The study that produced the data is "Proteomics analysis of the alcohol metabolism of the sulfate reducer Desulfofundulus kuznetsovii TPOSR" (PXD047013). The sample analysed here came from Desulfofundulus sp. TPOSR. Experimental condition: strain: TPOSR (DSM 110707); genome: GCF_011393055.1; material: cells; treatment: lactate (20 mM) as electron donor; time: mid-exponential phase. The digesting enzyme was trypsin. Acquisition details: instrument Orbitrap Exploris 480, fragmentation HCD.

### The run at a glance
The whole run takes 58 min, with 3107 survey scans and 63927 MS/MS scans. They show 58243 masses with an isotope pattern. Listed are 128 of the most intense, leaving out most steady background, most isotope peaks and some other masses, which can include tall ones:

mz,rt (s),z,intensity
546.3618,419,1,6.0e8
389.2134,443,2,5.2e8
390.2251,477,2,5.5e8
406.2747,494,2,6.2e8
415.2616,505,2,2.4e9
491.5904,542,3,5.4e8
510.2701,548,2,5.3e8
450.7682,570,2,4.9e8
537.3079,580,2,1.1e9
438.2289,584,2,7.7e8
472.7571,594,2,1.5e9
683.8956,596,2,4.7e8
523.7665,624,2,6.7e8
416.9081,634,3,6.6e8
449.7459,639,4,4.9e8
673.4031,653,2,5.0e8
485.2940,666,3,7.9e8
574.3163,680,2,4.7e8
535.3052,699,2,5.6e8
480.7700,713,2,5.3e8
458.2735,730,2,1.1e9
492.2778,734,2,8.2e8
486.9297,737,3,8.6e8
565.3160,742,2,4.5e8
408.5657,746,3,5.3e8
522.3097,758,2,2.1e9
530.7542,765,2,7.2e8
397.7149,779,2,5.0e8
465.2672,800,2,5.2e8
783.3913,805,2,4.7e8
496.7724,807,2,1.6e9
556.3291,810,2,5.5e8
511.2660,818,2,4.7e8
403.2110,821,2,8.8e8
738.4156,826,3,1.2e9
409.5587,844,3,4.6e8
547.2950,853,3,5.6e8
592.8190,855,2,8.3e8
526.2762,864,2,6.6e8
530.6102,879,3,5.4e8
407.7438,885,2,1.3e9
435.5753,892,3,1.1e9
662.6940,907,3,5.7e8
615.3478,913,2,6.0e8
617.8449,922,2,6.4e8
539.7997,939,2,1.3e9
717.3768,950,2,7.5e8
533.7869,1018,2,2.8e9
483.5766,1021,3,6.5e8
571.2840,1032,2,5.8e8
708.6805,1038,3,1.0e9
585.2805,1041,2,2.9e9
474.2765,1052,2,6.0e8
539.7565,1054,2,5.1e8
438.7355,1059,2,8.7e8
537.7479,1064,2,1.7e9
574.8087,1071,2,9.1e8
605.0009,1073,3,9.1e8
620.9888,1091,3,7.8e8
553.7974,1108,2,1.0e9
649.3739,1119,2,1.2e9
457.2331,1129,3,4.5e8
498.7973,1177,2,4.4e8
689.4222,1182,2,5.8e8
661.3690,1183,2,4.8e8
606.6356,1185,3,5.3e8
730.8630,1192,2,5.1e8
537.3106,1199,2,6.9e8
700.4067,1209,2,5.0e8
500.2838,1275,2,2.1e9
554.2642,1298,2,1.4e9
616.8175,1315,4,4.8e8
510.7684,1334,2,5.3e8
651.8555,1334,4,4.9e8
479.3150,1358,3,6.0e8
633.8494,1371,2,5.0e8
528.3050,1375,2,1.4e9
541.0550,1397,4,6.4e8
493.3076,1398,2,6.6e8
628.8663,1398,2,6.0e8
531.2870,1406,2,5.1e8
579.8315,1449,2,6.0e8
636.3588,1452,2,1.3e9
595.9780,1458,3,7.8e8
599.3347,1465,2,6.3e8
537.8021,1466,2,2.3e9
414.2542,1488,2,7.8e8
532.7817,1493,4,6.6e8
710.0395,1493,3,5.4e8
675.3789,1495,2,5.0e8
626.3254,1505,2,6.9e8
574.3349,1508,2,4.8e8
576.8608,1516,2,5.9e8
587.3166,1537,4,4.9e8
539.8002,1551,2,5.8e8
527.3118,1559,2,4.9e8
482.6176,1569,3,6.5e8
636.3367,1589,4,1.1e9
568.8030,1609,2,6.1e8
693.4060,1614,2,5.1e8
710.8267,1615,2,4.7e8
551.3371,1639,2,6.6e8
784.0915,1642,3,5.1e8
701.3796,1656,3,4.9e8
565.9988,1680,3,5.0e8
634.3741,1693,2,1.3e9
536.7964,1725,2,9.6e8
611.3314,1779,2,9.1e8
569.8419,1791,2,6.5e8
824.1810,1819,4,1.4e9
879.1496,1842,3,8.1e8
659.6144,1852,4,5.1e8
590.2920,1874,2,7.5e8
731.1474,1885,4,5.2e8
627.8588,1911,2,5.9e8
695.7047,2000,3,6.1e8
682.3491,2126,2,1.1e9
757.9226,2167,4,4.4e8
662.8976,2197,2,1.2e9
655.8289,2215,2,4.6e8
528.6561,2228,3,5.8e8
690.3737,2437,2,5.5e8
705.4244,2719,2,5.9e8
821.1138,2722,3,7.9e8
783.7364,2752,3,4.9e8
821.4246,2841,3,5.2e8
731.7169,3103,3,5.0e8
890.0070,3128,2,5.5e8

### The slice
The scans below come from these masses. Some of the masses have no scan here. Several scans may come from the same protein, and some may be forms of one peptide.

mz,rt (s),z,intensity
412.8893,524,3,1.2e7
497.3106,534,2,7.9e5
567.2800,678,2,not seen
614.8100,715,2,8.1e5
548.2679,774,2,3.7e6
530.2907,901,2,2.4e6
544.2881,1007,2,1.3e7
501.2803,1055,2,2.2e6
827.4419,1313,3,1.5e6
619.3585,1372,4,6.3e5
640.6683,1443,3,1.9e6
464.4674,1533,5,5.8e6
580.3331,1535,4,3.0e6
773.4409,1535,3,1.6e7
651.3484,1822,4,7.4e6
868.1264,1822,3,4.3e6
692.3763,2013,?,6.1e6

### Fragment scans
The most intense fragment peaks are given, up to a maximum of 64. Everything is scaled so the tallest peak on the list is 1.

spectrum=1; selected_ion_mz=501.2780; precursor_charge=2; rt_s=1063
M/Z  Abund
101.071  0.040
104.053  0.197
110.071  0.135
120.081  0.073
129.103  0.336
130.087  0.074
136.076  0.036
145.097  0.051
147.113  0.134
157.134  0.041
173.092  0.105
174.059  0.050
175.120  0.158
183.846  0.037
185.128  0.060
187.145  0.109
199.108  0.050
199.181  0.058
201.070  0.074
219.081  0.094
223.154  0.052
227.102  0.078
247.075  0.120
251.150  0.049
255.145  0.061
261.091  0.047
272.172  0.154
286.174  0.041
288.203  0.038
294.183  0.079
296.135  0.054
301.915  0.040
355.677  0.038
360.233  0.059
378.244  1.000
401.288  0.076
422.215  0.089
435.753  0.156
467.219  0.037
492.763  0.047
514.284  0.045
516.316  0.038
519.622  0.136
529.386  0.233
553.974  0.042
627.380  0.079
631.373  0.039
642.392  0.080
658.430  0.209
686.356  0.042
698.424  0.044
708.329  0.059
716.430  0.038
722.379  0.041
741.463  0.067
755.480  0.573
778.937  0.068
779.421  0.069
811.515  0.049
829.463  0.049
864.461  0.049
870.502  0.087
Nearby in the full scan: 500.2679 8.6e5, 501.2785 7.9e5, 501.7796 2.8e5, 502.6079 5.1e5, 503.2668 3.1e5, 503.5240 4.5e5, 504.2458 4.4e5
Putative IDs:
1) MDPEKIIR (confidence 0.99)
Fragment assignments: 175.12 y_1 +R | 288.20 y_2 +I | 401.29 y_3 +I | 529.39 y_4 +K | 658.43 y_5 +E | 755.48 y_6 +P | 378.24 y_6^2 | 870.50 y_7 +D | 435.75 y_7^2 | 247.08 b_2 +MD | 219.08 a_2 | 492.76 prec-NH3^2 | 199.11 int PE-CO | 227.10 int PE | 104.05 imm M

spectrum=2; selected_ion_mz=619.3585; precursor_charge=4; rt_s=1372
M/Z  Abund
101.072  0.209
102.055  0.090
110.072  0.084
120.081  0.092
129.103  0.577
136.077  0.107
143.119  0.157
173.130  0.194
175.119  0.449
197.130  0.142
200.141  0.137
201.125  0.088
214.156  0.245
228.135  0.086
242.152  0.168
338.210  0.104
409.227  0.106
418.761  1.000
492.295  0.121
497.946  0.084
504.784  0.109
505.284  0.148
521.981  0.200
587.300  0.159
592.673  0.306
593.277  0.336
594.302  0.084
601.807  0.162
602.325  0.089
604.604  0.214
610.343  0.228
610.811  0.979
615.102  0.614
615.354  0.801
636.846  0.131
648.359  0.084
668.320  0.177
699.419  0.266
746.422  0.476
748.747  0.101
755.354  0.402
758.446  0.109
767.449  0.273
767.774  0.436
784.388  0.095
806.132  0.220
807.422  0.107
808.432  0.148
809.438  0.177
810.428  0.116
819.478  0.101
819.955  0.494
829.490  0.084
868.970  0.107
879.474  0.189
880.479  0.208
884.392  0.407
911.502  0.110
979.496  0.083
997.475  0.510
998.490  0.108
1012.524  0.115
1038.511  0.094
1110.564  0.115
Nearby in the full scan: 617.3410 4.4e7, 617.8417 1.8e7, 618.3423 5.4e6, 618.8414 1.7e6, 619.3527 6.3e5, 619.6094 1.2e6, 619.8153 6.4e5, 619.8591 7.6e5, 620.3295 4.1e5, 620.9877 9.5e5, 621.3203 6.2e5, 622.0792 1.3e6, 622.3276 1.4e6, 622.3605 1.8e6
Putative IDs:
1) RVRPLVDFPVVERPDAVKPER (confidence 0.85)
Fragment assignments: 175.12 y_1 +R | 699.42 y_6 | 911.50 y_8 +PD | 648.36 y_11^2 +VER | 746.42 y_13^2 +PV | 497.95 y_13^3 | 819.96 y_14^2 +F | 418.76 b_7^2 | 492.30 b_8^2 +F | 521.98 b_13^3 | 592.67 b_15^3 +PD | 767.45 b_20^3 | 868.97 y_15-NH3^2 | 819.48 b_7-NH3 | 615.10 prec-NH3^4 | 102.06 imm E | 120.08 imm F | 615.35 prec-NH3^4 isotope

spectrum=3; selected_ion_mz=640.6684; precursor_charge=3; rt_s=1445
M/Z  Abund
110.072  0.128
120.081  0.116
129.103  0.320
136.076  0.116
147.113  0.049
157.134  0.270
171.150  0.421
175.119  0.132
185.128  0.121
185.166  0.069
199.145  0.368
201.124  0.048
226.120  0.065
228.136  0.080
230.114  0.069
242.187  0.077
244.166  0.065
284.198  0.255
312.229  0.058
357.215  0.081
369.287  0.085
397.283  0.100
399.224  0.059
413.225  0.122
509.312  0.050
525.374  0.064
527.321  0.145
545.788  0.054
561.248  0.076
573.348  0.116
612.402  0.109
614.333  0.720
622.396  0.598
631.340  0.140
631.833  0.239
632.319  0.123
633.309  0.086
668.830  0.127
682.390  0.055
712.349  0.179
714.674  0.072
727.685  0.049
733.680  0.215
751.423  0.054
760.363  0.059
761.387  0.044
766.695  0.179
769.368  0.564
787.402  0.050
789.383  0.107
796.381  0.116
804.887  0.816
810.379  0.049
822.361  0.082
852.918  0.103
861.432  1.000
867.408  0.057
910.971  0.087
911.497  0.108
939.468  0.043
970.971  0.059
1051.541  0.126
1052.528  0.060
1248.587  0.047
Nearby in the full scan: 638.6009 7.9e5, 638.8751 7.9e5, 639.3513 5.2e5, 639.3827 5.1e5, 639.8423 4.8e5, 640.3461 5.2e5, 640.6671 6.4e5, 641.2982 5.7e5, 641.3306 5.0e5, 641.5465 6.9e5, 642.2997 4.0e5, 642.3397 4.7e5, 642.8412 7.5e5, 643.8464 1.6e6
Putative IDs:
1) VVIANSAGEYVEDERIR (confidence 0.99)
Fragment assignments: 175.12 y_1 +R | 573.35 y_4 +ERI | 633.31 y_10^2 | 668.83 y_11^2 +A | 712.35 y_12^2 +S | 769.37 y_13^2 +N | 804.89 y_14^2 +A | 861.43 y_15^2 +I | 910.97 y_16^2 +V | 199.15 b_2 +VV | 312.23 b_3 +I | 1248.59 y_10-NH3 | 760.36 y_13-H2O^2 | 796.38 y_14-NH3^2 | 852.92 y_15-NH3^2 | 171.15 a_2 | 157.13 int IA-CO | 185.13 int IA | 284.20 int VIA | 136.08 imm Y

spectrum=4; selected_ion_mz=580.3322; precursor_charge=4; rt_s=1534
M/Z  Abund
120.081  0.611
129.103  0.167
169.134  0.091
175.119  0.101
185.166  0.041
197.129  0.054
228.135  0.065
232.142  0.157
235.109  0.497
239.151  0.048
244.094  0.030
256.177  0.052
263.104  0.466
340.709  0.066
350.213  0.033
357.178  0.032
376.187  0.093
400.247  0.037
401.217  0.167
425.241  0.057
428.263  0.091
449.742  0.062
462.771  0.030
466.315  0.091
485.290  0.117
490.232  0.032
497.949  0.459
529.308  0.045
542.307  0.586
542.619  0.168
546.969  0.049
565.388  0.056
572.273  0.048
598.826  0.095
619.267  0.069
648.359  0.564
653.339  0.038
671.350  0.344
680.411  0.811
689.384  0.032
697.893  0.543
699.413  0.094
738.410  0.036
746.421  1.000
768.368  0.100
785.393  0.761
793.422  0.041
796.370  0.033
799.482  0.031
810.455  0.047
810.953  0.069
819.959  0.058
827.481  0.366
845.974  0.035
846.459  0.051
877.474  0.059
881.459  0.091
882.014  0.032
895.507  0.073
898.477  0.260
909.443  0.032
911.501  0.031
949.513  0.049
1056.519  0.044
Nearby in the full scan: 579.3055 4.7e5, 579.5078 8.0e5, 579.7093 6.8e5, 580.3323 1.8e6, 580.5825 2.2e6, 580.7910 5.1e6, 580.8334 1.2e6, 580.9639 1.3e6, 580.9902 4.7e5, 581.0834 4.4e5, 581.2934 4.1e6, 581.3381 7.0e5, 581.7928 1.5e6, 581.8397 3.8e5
Relative to scan 2, the neutral mass is about 156.11 Da lighter. The peaks in common include that scan's y_1, y_6, y_8, y_11^2, y_13^2, y_13^3 and y_14^2. Shifted by that mass, divided by the ion's charge: scan 2's b_7^2 to 340.71 (b_6^2 here).
Putative IDs:
1) VRPLVDFPVVERPDAVKPER (confidence 0.99)
Fragment assignments: 175.12 y_1 +R | 401.22 y_3 +PE | 529.31 y_4 +K | 699.41 y_6 +AV | 350.21 y_6^2 | 911.50 y_8 +PD | 598.83 y_10^2 +ER | 648.36 y_11^2 +V | 697.89 y_12^2 +V | 746.42 y_13^2 +P | 497.95 y_13^3 | 819.96 y_14^2 +F | 546.97 y_14^3 | 877.47 y_15^2 +D | 256.18 b_2 +VR | 466.32 b_4 +PL | 565.39 b_5 +V | 680.41 b_6 +D | 340.71 b_6^2 | 827.48 b_7 +F | 462.77 b_8^2 +P | 810.46 b_14^2 | 845.97 b_15^2 +A | 895.51 b_16^2 +V | 689.38 y_12-NH3^2 | 810.95 y_14-H2O^2 | 239.15 b_2-NH3 | 799.48 a_7 | 169.13 int PV-CO | 197.13 int PV | 425.24 int PLVD | 120.08 imm F
Probable co-eluting peptide: DFLNEGGPVGR, charge 2, m/z 580.79; its peaks: 232.14 y_2 | 263.10 b_2 | 376.19 b_3 | 428.26 y_4 | 490.23 b_4 | 542.31 y_6 | 671.35 y_7 | 785.39 y_8 | 898.48 y_9

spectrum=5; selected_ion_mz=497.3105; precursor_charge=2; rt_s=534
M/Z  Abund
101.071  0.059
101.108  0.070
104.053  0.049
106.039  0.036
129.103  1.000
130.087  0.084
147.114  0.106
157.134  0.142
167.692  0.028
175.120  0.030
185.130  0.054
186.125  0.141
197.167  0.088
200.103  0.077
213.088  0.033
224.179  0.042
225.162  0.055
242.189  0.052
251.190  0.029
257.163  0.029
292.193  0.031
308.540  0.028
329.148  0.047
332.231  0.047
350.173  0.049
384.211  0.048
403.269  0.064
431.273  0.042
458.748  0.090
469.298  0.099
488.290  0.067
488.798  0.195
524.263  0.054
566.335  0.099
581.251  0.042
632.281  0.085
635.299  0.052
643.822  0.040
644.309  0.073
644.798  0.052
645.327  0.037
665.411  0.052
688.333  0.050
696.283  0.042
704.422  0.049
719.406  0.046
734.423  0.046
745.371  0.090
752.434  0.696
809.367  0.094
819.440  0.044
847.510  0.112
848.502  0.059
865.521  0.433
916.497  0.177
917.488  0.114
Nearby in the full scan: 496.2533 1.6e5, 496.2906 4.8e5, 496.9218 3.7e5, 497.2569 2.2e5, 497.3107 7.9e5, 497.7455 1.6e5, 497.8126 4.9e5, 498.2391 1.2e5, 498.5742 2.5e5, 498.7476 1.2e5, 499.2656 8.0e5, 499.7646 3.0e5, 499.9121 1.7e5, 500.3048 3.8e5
Putative IDs:
1) KLSVYAGKK (confidence 0.99)
Fragment assignments: 147.11 y_1 +K | 332.23 y_3 +GK | 403.27 y_4 +A | 566.34 y_5 +Y | 665.41 y_6 +V | 752.43 y_7 +S | 865.52 y_8 +L | 242.19 b_2 +KL | 719.41 b_7 | 847.51 b_8 +K | 129.10 y_1-H2O | 130.09 y_1-NH3 | 734.42 y_7-H2O | 848.50 y_8-NH3 | 224.18 b_2-H2O | 225.16 b_2-NH3 | 101.11 a_1 | 488.80 prec-NH3^2 | 257.16 int AGK | 350.17 int SVY

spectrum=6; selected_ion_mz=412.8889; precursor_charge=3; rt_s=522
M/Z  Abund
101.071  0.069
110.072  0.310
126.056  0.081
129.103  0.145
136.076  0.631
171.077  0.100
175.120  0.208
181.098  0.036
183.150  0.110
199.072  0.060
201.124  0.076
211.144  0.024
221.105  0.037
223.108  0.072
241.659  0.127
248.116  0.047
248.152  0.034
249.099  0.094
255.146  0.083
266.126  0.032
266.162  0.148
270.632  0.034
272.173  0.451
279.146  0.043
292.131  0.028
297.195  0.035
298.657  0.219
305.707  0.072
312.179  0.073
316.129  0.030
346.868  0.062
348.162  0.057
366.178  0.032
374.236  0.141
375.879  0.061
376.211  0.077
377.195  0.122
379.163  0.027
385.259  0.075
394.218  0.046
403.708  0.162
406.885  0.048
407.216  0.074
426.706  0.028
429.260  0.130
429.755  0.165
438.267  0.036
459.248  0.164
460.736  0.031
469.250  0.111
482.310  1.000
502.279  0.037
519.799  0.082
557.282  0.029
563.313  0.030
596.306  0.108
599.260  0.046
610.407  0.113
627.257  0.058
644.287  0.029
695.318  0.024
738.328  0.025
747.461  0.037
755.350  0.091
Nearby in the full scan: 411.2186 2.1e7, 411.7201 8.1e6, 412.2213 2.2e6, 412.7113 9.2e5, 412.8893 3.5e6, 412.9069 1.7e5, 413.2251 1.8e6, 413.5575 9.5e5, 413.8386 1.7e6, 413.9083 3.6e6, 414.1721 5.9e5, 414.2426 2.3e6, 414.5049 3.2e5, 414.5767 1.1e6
Putative IDs:
1) (pyro)-ESYQHKPIPR (confidence 0.85)
Fragment assignments: 175.12 y_1 +R | 272.17 y_2 +P | 385.26 y_3 +I | 482.31 y_4 +P | 241.66 y_4^2 | 610.41 y_5 +K | 305.71 y_5^2 | 747.46 y_6 +H | 374.24 y_6^2 | 438.27 y_7^2 +Q | 519.80 y_8^2 +Y | 346.87 y_8^3 | 563.31 y_9^2 +S | 375.88 y_9^3 | 199.07 b_2 +(pyro)-ES | 627.26 b_5 +YQH | 755.35 b_6 +K | 426.71 b_7^2 +P | 255.15 y_2-NH3 | 297.20 y_5-NH3^2 | 429.76 y_7-NH3^2 | 738.33 b_6-NH3 | 171.08 a_2 | 599.26 a_5 | 406.89 prec-H2O^3 | 407.22 prec-NH3^3 | 183.15 int PI-CO | 211.14 int PI | 266.13 int QH | 266.16 int HK | 292.13 int YQ | 379.16 int SYQ | 394.22 int QHK | 557.28 int YQHK | 101.07 imm Q | 110.07 imm H | 136.08 imm Y | 376.21 y_9^3 isotope

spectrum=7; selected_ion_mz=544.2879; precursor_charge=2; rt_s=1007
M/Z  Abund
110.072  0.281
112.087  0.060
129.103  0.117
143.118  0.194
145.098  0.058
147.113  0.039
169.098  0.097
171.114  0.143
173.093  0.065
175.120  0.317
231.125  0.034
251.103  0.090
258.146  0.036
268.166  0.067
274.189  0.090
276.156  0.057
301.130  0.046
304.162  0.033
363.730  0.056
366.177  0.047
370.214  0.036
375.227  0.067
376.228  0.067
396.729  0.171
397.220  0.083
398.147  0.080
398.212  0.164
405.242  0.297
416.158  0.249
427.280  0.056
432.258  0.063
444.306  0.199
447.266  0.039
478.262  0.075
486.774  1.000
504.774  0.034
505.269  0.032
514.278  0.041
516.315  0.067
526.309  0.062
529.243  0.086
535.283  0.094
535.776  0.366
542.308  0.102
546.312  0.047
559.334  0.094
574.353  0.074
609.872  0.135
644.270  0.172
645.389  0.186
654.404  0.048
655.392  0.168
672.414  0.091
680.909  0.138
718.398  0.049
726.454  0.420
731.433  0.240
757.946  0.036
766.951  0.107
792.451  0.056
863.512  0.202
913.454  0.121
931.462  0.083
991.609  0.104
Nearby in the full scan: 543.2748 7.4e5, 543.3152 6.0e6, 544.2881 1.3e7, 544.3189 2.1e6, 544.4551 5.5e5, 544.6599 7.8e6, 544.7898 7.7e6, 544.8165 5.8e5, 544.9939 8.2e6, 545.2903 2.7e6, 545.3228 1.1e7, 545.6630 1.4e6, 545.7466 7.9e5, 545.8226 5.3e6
Putative IDs:
1) DYHLDLRR (confidence 0.99)
Fragment assignments: 175.12 y_1 +R | 444.31 y_3 +LR | 559.33 y_4 +D | 672.41 y_5 +L | 405.24 y_6^2 +H | 486.77 y_7^2 +Y | 416.16 b_3 +DYH | 529.24 b_4 +L | 644.27 b_5 +D | 913.45 b_7 +LR | 427.28 y_3-NH3 | 542.31 y_4-NH3 | 654.40 y_5-H2O | 655.39 y_5-NH3 | 792.45 y_6-NH3 | 396.73 y_6-NH3^2 | 478.26 y_7-NH3^2 | 398.15 b_3-H2O | 251.10 a_2 | 535.28 prec-H2O^2 | 535.78 prec-NH3^2 | 301.13 int YH | 366.18 int HLD | 110.07 imm H | 112.09 imm R-NH3
Probable co-eluting peptide: VATAAAGVKHPLLEVR, charge 3, m/z 544.66; its peaks: 171.11 b_2 | 274.19 y_2 | 516.32 y_4 | 726.45 y_6 | 863.51 y_7 | 991.61 y_8

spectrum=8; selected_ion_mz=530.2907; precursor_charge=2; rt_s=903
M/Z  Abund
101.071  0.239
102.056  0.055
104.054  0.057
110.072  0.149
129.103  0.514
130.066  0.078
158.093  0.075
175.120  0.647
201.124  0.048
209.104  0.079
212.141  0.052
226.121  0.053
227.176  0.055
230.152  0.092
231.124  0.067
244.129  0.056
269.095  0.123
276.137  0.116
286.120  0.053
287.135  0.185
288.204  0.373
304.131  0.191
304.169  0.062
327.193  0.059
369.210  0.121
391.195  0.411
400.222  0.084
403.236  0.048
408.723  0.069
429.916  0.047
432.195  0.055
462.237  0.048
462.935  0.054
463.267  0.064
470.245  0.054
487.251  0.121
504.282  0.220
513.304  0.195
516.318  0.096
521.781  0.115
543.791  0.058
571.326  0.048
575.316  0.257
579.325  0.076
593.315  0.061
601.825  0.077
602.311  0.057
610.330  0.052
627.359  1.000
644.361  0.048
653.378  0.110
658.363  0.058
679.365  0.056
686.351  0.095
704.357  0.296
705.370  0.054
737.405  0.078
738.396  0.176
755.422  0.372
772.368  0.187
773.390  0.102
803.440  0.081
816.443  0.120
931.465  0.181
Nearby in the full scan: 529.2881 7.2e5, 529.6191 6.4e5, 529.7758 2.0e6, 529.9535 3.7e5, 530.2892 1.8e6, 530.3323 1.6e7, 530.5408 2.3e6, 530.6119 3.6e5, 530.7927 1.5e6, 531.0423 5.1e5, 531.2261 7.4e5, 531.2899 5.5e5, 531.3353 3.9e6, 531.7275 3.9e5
Putative IDs:
1) KDYHLDLR (confidence 0.90)
Fragment assignments: 175.12 y_1 +R | 288.20 y_2 +L | 403.24 y_3 +D | 516.32 y_4 +L | 653.38 y_5 +H | 327.19 y_5^2 | 816.44 y_6 +Y | 408.72 y_6^2 | 931.47 y_7 +D | 244.13 b_2 +KD | 772.37 b_6 | 158.09 y_1-NH3 | 226.12 b_2-H2O | 521.78 prec-NH3^2 | 110.07 imm H
Probable co-eluting peptide: TKHALEEHKQIVEAISER, charge 4, m/z 530.29; its peaks: 230.15 b_2 | 391.20 y_3 | 504.28 y_4 | 575.32 y_5 | 704.36 y_6

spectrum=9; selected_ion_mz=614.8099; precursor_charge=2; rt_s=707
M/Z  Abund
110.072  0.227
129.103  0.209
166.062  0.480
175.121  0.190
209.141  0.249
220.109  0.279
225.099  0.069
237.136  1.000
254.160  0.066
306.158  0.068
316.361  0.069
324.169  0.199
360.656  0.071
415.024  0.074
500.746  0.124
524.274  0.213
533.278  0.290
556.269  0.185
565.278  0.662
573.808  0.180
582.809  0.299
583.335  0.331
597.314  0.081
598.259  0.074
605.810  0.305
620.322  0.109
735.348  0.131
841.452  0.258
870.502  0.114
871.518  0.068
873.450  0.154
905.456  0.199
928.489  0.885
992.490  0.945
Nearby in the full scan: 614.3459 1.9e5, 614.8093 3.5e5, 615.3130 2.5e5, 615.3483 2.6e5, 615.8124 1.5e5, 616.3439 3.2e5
Putative IDs:
1) VHSGIDM(ox)GAGIR (confidence 0.99)
Fragment assignments: 175.12 y_1 +R | 620.32 y_6 | 735.35 y_7 +D | 905.46 y_9 +GI | 992.49 y_10 +S | 565.28 y_11^2 +H | 237.14 b_2 +VH | 324.17 b_3 +S | 928.49 y_10-CH4SO | 533.28 y_11-CH4SO^2 | 556.27 y_11-H2O^2 | 306.16 b_3-H2O | 209.14 a_2 | 582.81 prec-CH4SO^2 | 605.81 prec-H2O^2 | 225.10 int HS | 110.07 imm H

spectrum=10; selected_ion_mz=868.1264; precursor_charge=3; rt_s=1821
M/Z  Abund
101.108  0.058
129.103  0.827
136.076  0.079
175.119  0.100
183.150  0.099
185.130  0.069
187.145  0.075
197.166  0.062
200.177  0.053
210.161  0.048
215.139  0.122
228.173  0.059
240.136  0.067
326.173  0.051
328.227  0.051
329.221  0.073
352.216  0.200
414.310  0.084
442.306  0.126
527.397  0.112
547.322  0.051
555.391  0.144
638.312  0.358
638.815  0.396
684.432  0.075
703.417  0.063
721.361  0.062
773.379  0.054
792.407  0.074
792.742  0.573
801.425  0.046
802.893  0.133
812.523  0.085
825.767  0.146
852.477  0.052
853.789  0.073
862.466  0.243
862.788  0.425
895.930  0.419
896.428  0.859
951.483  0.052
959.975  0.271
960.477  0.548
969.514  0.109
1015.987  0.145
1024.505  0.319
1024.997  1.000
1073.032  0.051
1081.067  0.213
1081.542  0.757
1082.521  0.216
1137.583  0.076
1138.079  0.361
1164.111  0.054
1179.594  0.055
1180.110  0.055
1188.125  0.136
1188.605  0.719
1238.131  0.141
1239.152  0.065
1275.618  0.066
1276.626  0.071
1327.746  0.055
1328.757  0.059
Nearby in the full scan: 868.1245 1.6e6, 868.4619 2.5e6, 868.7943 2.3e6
Putative IDs:
1) KVTLIEKGELTDYMYDRLTASR (confidence 0.99)
Fragment assignments: 175.12 y_1 +R | 547.32 y_5 | 703.42 y_6 +R | 352.22 y_6^2 | 1275.62 y_10 | 638.31 y_10^2 | 802.89 y_13^2 +LTD | 895.93 y_15^2 +GE | 959.98 y_16^2 +K | 1024.51 y_17^2 +E | 1137.58 y_19^2 +LI | 792.41 y_20^3 +T | 228.17 b_2 +KV | 329.22 b_3 +T | 442.31 b_4 +L | 555.39 b_5 +I | 684.43 b_6 +E | 812.52 b_7 +K | 1327.75 b_12 | 801.43 y_7-NH3 | 1015.99 y_17-NH3^2 | 1179.59 y_20-NH3^2 | 210.16 b_2-H2O | 101.11 a_1 | 200.18 a_2 | 414.31 a_4 | 527.40 a_5 | 328.23 int TLI | 136.08 imm Y | 638.82 y_10^2 isotope | 896.43 y_15^2 isotope | 960.48 y_16^2 isotope | 1276.63 y_10 isotope | 1328.76 b_12 isotope

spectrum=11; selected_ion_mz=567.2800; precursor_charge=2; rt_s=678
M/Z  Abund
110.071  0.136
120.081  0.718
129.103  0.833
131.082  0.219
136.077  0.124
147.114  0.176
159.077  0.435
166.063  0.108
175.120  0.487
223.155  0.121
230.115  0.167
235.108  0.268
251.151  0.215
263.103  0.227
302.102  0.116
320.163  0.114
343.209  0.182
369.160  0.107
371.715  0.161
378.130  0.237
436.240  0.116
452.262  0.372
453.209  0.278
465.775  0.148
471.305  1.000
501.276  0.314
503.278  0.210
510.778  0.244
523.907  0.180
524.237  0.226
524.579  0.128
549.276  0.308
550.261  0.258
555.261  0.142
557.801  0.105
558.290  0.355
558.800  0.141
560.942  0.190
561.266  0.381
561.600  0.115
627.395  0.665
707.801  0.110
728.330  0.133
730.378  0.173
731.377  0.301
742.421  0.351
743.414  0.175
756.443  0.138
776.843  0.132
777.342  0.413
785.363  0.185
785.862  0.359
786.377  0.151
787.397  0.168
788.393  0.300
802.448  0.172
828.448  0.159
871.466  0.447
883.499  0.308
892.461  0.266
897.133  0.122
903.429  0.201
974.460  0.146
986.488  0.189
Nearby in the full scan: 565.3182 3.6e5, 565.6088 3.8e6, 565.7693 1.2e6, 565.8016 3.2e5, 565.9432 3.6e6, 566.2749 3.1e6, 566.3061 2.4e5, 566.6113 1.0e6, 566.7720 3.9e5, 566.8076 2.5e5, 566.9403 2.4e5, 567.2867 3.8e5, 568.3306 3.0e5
Putative IDs:
1) FDDEGVPARK (confidence 0.90)
Fragment assignments: 147.11 y_1 +K | 471.31 y_4 +PAR | 627.40 y_6 +GV | 756.44 y_7 +E | 871.47 y_8 +D | 436.24 y_8^2 | 986.49 y_9 +D | 263.10 b_2 +FD | 378.13 b_3 +D | 129.10 y_1-H2O | 235.11 a_2 | 120.08 imm F

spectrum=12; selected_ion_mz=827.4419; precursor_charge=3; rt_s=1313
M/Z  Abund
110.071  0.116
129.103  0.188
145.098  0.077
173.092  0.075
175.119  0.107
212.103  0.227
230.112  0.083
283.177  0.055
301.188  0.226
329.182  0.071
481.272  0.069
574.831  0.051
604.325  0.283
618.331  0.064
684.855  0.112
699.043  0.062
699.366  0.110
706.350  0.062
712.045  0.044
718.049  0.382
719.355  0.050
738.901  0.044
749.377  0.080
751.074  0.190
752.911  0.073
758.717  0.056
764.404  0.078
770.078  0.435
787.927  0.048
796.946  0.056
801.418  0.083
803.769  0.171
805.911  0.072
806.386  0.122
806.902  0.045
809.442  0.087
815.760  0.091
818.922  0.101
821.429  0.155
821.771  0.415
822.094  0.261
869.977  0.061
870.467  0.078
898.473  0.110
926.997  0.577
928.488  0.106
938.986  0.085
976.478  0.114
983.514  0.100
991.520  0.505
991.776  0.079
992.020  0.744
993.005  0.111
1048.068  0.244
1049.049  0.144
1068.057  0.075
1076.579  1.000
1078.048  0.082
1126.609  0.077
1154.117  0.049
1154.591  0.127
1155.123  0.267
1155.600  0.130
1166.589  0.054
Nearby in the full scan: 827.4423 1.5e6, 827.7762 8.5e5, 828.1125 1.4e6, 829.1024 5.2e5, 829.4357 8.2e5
Putative IDs:
1) ATGVGLEGGKIERVHSGIDMGAGIR (confidence 0.99)
Fragment assignments: 175.12 y_1 +R | 604.33 y_6 | 719.36 y_7 +D | 976.48 y_10 +SGI | 684.86 y_13^2 +RVH | 749.38 y_14^2 +E | 805.91 y_15^2 +I | 869.98 y_16^2 +K | 898.47 y_17^2 +G | 927.00 y_18^2 +G | 991.52 y_19^2 +E | 1048.07 y_20^2 +L | 1076.58 y_21^2 +G | 751.07 y_22^3 +V | 1154.59 y_23^2 +G | 770.08 y_23^3 | 173.09 b_2 +AT | 230.11 b_3 +G | 329.18 b_4 +V | 870.47 b_10 | 752.91 b_15^2 | 938.99 b_19^2 | 1068.06 y_21-NH3^2 | 212.10 b_3-H2O | 481.27 b_6-H2O | 787.93 b_16-NH3^2 | 145.10 a_2 | 301.19 a_4 | 821.43 prec-H2O^3 | 821.77 prec-NH3^3 | 110.07 imm H | 992.02 y_19^2 isotope

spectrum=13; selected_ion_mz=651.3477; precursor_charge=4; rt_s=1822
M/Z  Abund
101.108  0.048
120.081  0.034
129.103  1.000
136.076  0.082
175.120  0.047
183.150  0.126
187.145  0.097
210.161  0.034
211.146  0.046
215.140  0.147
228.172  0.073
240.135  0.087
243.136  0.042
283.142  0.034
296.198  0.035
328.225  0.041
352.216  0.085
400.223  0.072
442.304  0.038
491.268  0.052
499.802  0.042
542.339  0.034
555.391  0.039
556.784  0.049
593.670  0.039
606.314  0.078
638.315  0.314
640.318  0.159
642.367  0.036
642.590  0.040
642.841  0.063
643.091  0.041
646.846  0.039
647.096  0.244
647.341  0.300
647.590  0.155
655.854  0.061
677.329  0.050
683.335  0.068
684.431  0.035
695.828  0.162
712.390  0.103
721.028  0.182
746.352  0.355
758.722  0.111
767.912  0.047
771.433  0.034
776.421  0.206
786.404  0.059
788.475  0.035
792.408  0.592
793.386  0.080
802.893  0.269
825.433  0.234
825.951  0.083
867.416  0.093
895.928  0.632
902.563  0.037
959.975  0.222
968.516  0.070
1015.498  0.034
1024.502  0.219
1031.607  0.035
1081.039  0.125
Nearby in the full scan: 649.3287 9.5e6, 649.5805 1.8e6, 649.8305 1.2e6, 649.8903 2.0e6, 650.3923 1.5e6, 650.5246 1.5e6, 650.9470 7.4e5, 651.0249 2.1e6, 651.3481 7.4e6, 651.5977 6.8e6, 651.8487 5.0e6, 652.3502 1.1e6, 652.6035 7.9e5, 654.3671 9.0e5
The same neutral mass as scan 10, at another charge and at about the same time. The peaks in common include that scan's y_1, y_6^2, y_10^2, y_13^2, y_15^2, y_16^2, y_17^2 and y_20^3.
Putative IDs:
1) KVTLIEKGELTDYMYDRLTASR (confidence 0.99)
Fragment assignments: 175.12 y_1 +R | 352.22 y_6^2 | 556.78 y_9^2 +MYD | 638.32 y_10^2 +Y | 695.83 y_11^2 +D | 746.35 y_12^2 +T | 802.89 y_13^2 +L | 867.42 y_14^2 +E | 895.93 y_15^2 +G | 959.98 y_16^2 +K | 640.32 y_16^3 | 1024.50 y_17^2 +E | 683.34 y_17^3 | 1081.04 y_18^2 +I | 721.03 y_18^3 | 758.72 y_19^3 +L | 792.41 y_20^3 +T | 825.43 y_21^3 +V | 228.17 b_2 +KV | 442.30 b_4 +TL | 555.39 b_5 +I | 684.43 b_6 +E | 499.80 b_9^2 +KGE | 1015.50 y_17-H2O^2 | 210.16 b_2-H2O | 211.15 b_2-NH3 | 101.11 a_1 | 646.85 prec-H2O^4 | 647.10 prec-NH3^4 | 187.15 int TL-CO | 215.14 int TL | 243.14 int IE | 328.23 int TLI | 136.08 imm Y

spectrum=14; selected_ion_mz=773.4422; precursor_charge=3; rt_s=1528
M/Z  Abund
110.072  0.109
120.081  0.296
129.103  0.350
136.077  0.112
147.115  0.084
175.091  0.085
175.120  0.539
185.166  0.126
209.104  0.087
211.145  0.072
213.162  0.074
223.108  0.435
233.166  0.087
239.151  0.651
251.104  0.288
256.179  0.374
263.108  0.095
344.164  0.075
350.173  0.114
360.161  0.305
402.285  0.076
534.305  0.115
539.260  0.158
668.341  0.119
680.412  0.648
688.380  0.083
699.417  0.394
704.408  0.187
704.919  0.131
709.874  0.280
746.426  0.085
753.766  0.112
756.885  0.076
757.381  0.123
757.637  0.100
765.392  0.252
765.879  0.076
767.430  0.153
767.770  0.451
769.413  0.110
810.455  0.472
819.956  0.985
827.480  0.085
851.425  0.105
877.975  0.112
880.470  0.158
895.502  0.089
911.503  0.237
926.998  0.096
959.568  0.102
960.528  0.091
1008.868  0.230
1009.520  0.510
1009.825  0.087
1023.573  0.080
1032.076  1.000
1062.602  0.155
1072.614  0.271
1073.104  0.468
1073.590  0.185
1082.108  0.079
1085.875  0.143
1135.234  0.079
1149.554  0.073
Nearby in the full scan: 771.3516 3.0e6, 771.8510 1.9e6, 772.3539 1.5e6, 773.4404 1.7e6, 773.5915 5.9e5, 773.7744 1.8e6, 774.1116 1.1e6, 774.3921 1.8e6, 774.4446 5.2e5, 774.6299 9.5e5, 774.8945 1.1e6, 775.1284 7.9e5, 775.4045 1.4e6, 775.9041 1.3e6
The same neutral mass as scan 4, in a different charge state and at about the same time. Recurring here: that scan's b_7, b_14^2, b_16^2, y_1, y_6, y_8, y_13^2 and y_14^2.
Putative IDs:
1) VRPLVDFPVVERPDAVKPER (confidence 0.99)
Fragment assignments: 175.12 y_1 +R | 699.42 y_6 | 911.50 y_8 +PD | 534.31 y_9^2 +R | 746.43 y_13^2 | 819.96 y_14^2 +F | 927.00 y_16^2 +VD | 1032.08 y_18^2 +PL | 688.38 y_18^3 | 256.18 b_2 +VR | 680.41 b_6 | 827.48 b_7 +F | 704.41 b_12^2 | 810.46 b_14^2 +PD | 895.50 b_16^2 +AV | 959.57 b_17^2 +K | 1072.61 b_19^2 +PE | 1023.57 y_18-NH3^2 | 239.15 b_2-NH3 | 767.43 prec-H2O^3 | 767.77 prec-NH3^3 | 185.17 int LV-CO | 211.15 int PL | 213.16 int LV | 120.08 imm F

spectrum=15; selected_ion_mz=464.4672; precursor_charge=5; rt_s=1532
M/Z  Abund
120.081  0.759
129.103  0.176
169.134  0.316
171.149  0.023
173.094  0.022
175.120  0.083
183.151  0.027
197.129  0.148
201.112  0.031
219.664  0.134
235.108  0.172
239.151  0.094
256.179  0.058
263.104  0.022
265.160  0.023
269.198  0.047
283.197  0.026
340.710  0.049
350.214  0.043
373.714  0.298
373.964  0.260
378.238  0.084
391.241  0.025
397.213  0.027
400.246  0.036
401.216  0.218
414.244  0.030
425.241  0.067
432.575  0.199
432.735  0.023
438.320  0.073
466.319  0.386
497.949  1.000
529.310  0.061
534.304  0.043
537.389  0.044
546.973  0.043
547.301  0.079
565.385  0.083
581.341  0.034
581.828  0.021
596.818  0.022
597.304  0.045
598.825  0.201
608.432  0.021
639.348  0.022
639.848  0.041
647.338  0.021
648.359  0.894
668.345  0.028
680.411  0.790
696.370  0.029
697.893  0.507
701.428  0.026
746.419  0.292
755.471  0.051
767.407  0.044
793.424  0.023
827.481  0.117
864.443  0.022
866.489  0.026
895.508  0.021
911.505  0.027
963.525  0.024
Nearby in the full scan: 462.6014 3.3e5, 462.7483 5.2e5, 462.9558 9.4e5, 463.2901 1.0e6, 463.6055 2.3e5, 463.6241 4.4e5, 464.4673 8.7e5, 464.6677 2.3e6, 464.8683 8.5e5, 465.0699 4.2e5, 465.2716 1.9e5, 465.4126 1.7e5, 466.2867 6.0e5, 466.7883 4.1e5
The same neutral mass as scan 4, at another charge and at about the same time. Recurring here: that scan's y_6^2, y_8, y_10^2, y_11^2, y_12^2, y_13^2, y_13^3 and y_14^3.
Putative IDs:
1) VRPLVDFPVVERPDAVKPER (confidence 0.99)
Fragment assignments: 175.12 y_1 +R | 401.22 y_3 +PE | 201.11 y_3^2 | 529.31 y_4 +K | 265.16 y_4^2 | 350.21 y_6^2 +AV | 911.51 y_8 +PD | 534.30 y_9^2 +R | 598.83 y_10^2 +E | 648.36 y_11^2 +V | 432.58 y_11^3 | 697.89 y_12^2 +V | 746.42 y_13^2 +P | 497.95 y_13^3 | 546.97 y_14^3 +F | 256.18 b_2 +VR | 466.32 b_4 +PL | 565.39 b_5 +V | 283.20 b_5^2 | 680.41 b_6 +D | 340.71 b_6^2 | 827.48 b_7 +F | 414.24 b_7^2 | 895.51 b_16^2 | 639.35 y_11-H2O^2 | 639.85 y_11-NH3^2 | 239.15 b_2-NH3 | 438.32 a_4 | 537.39 a_5 | 169.13 int PV-CO | 197.13 int PV | 235.11 int DF-CO | 263.10 int DF | 425.24 int PLVD | 581.34 int PVVER | 120.08 imm F

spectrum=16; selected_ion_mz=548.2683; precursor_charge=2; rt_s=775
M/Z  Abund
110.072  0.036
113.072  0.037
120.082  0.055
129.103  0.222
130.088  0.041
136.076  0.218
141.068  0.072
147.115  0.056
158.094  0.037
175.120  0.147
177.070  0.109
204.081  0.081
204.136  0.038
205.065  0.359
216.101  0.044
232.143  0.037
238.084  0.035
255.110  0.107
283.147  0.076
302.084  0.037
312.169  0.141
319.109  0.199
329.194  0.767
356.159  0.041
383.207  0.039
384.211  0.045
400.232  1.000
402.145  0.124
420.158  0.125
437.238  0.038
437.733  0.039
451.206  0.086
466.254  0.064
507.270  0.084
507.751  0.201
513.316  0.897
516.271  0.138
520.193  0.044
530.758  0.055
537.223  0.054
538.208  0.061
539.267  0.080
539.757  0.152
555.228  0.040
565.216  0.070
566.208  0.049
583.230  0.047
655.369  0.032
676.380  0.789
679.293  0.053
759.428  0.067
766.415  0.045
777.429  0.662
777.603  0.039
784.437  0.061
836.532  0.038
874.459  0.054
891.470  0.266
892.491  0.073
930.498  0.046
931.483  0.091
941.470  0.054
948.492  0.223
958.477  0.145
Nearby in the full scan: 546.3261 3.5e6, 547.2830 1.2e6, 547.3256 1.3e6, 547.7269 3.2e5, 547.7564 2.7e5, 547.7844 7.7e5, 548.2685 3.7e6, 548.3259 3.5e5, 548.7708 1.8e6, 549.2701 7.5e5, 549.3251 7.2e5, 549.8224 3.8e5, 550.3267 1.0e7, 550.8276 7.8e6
Putative IDs:
1) M(ox)GNTYIAPGR (confidence 0.99)
Fragment assignments: 175.12 y_1 +R | 232.14 y_2 +G | 329.19 y_3 +P | 400.23 y_4 +A | 513.32 y_5 +I | 676.38 y_6 +Y | 777.43 y_7 +T | 891.47 y_8 +N | 948.49 y_9 +G | 205.07 b_2 +M(ox)G | 319.11 b_3 +N | 420.16 b_4 +T | 158.09 y_1-NH3 | 312.17 y_3-NH3 | 383.21 y_4-NH3 | 437.24 y_8-H2O^2 | 141.07 b_2-CH4SO | 255.11 b_3-CH4SO | 302.08 b_3-NH3 | 356.16 b_4-CH4SO | 402.15 b_4-H2O | 177.07 a_2 | 516.27 prec-CH4SO^2 | 539.27 prec-H2O^2 | 539.76 prec-NH3^2 | 216.10 int NT | 136.08 imm Y

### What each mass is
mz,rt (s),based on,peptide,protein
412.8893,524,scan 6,(pyro)-ESYQHKPIPR,TldD protein (A0A1M6GHM3)
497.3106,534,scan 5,KLSVYAGKK,TldD protein (A0A1M6GHM3)
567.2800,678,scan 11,FDDEGVPARK,TldD protein (A0A1M6GHM3)
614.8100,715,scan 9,VHSGIDM(ox)GAGIR,TldD protein (A0A1M6GHM3)
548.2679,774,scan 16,M(ox)GNTYIAPGR,TldD protein (A0A1M6GHM3)
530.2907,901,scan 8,KDYHLDLR,TldD protein (A0A1M6GHM3)
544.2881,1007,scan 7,DYHLDLRR,TldD protein (A0A1M6GHM3)
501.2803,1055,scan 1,MDPEKIIR,TldD protein (A0A1M6GHM3)
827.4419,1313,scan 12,ATGVGLEGGKIERVHSGIDMGAGIR,TldD protein (A0A1M6GHM3)
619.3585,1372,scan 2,RVRPLVDFPVVERPDAVKPER,TldD protein (A0A1M6GHM3)
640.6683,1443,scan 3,VVIANSAGEYVEDERIR,TldD protein (A0A1M6GHM3)
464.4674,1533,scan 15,VRPLVDFPVVERPDAVKPER,TldD protein (A0A1M6GHM3)
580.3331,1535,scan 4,VRPLVDFPVVERPDAVKPER,TldD protein (A0A1M6GHM3)
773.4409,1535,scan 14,VRPLVDFPVVERPDAVKPER,TldD protein (A0A1M6GHM3)
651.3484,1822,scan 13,KVTLIEKGELTDYMYDRLTASR,TldD protein (A0A1M6GHM3)
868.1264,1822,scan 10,KVTLIEKGELTDYMYDRLTASR,TldD protein (A0A1M6GHM3)
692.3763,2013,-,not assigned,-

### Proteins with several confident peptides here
- Scans 1, 2, 3, 4, 5, 6, 7, 8, 9, 10, 11, 12, 13, 14, 15 and 16: 13 peptides of TldD protein (SAMN02745219_01738, A0A1M6GHM3, Desulfofundulus thermosubterraneus). These scans cover residues 31-55, 91-119, 153-169, 259-267, 293-323 and 335-362 of its 472 residues.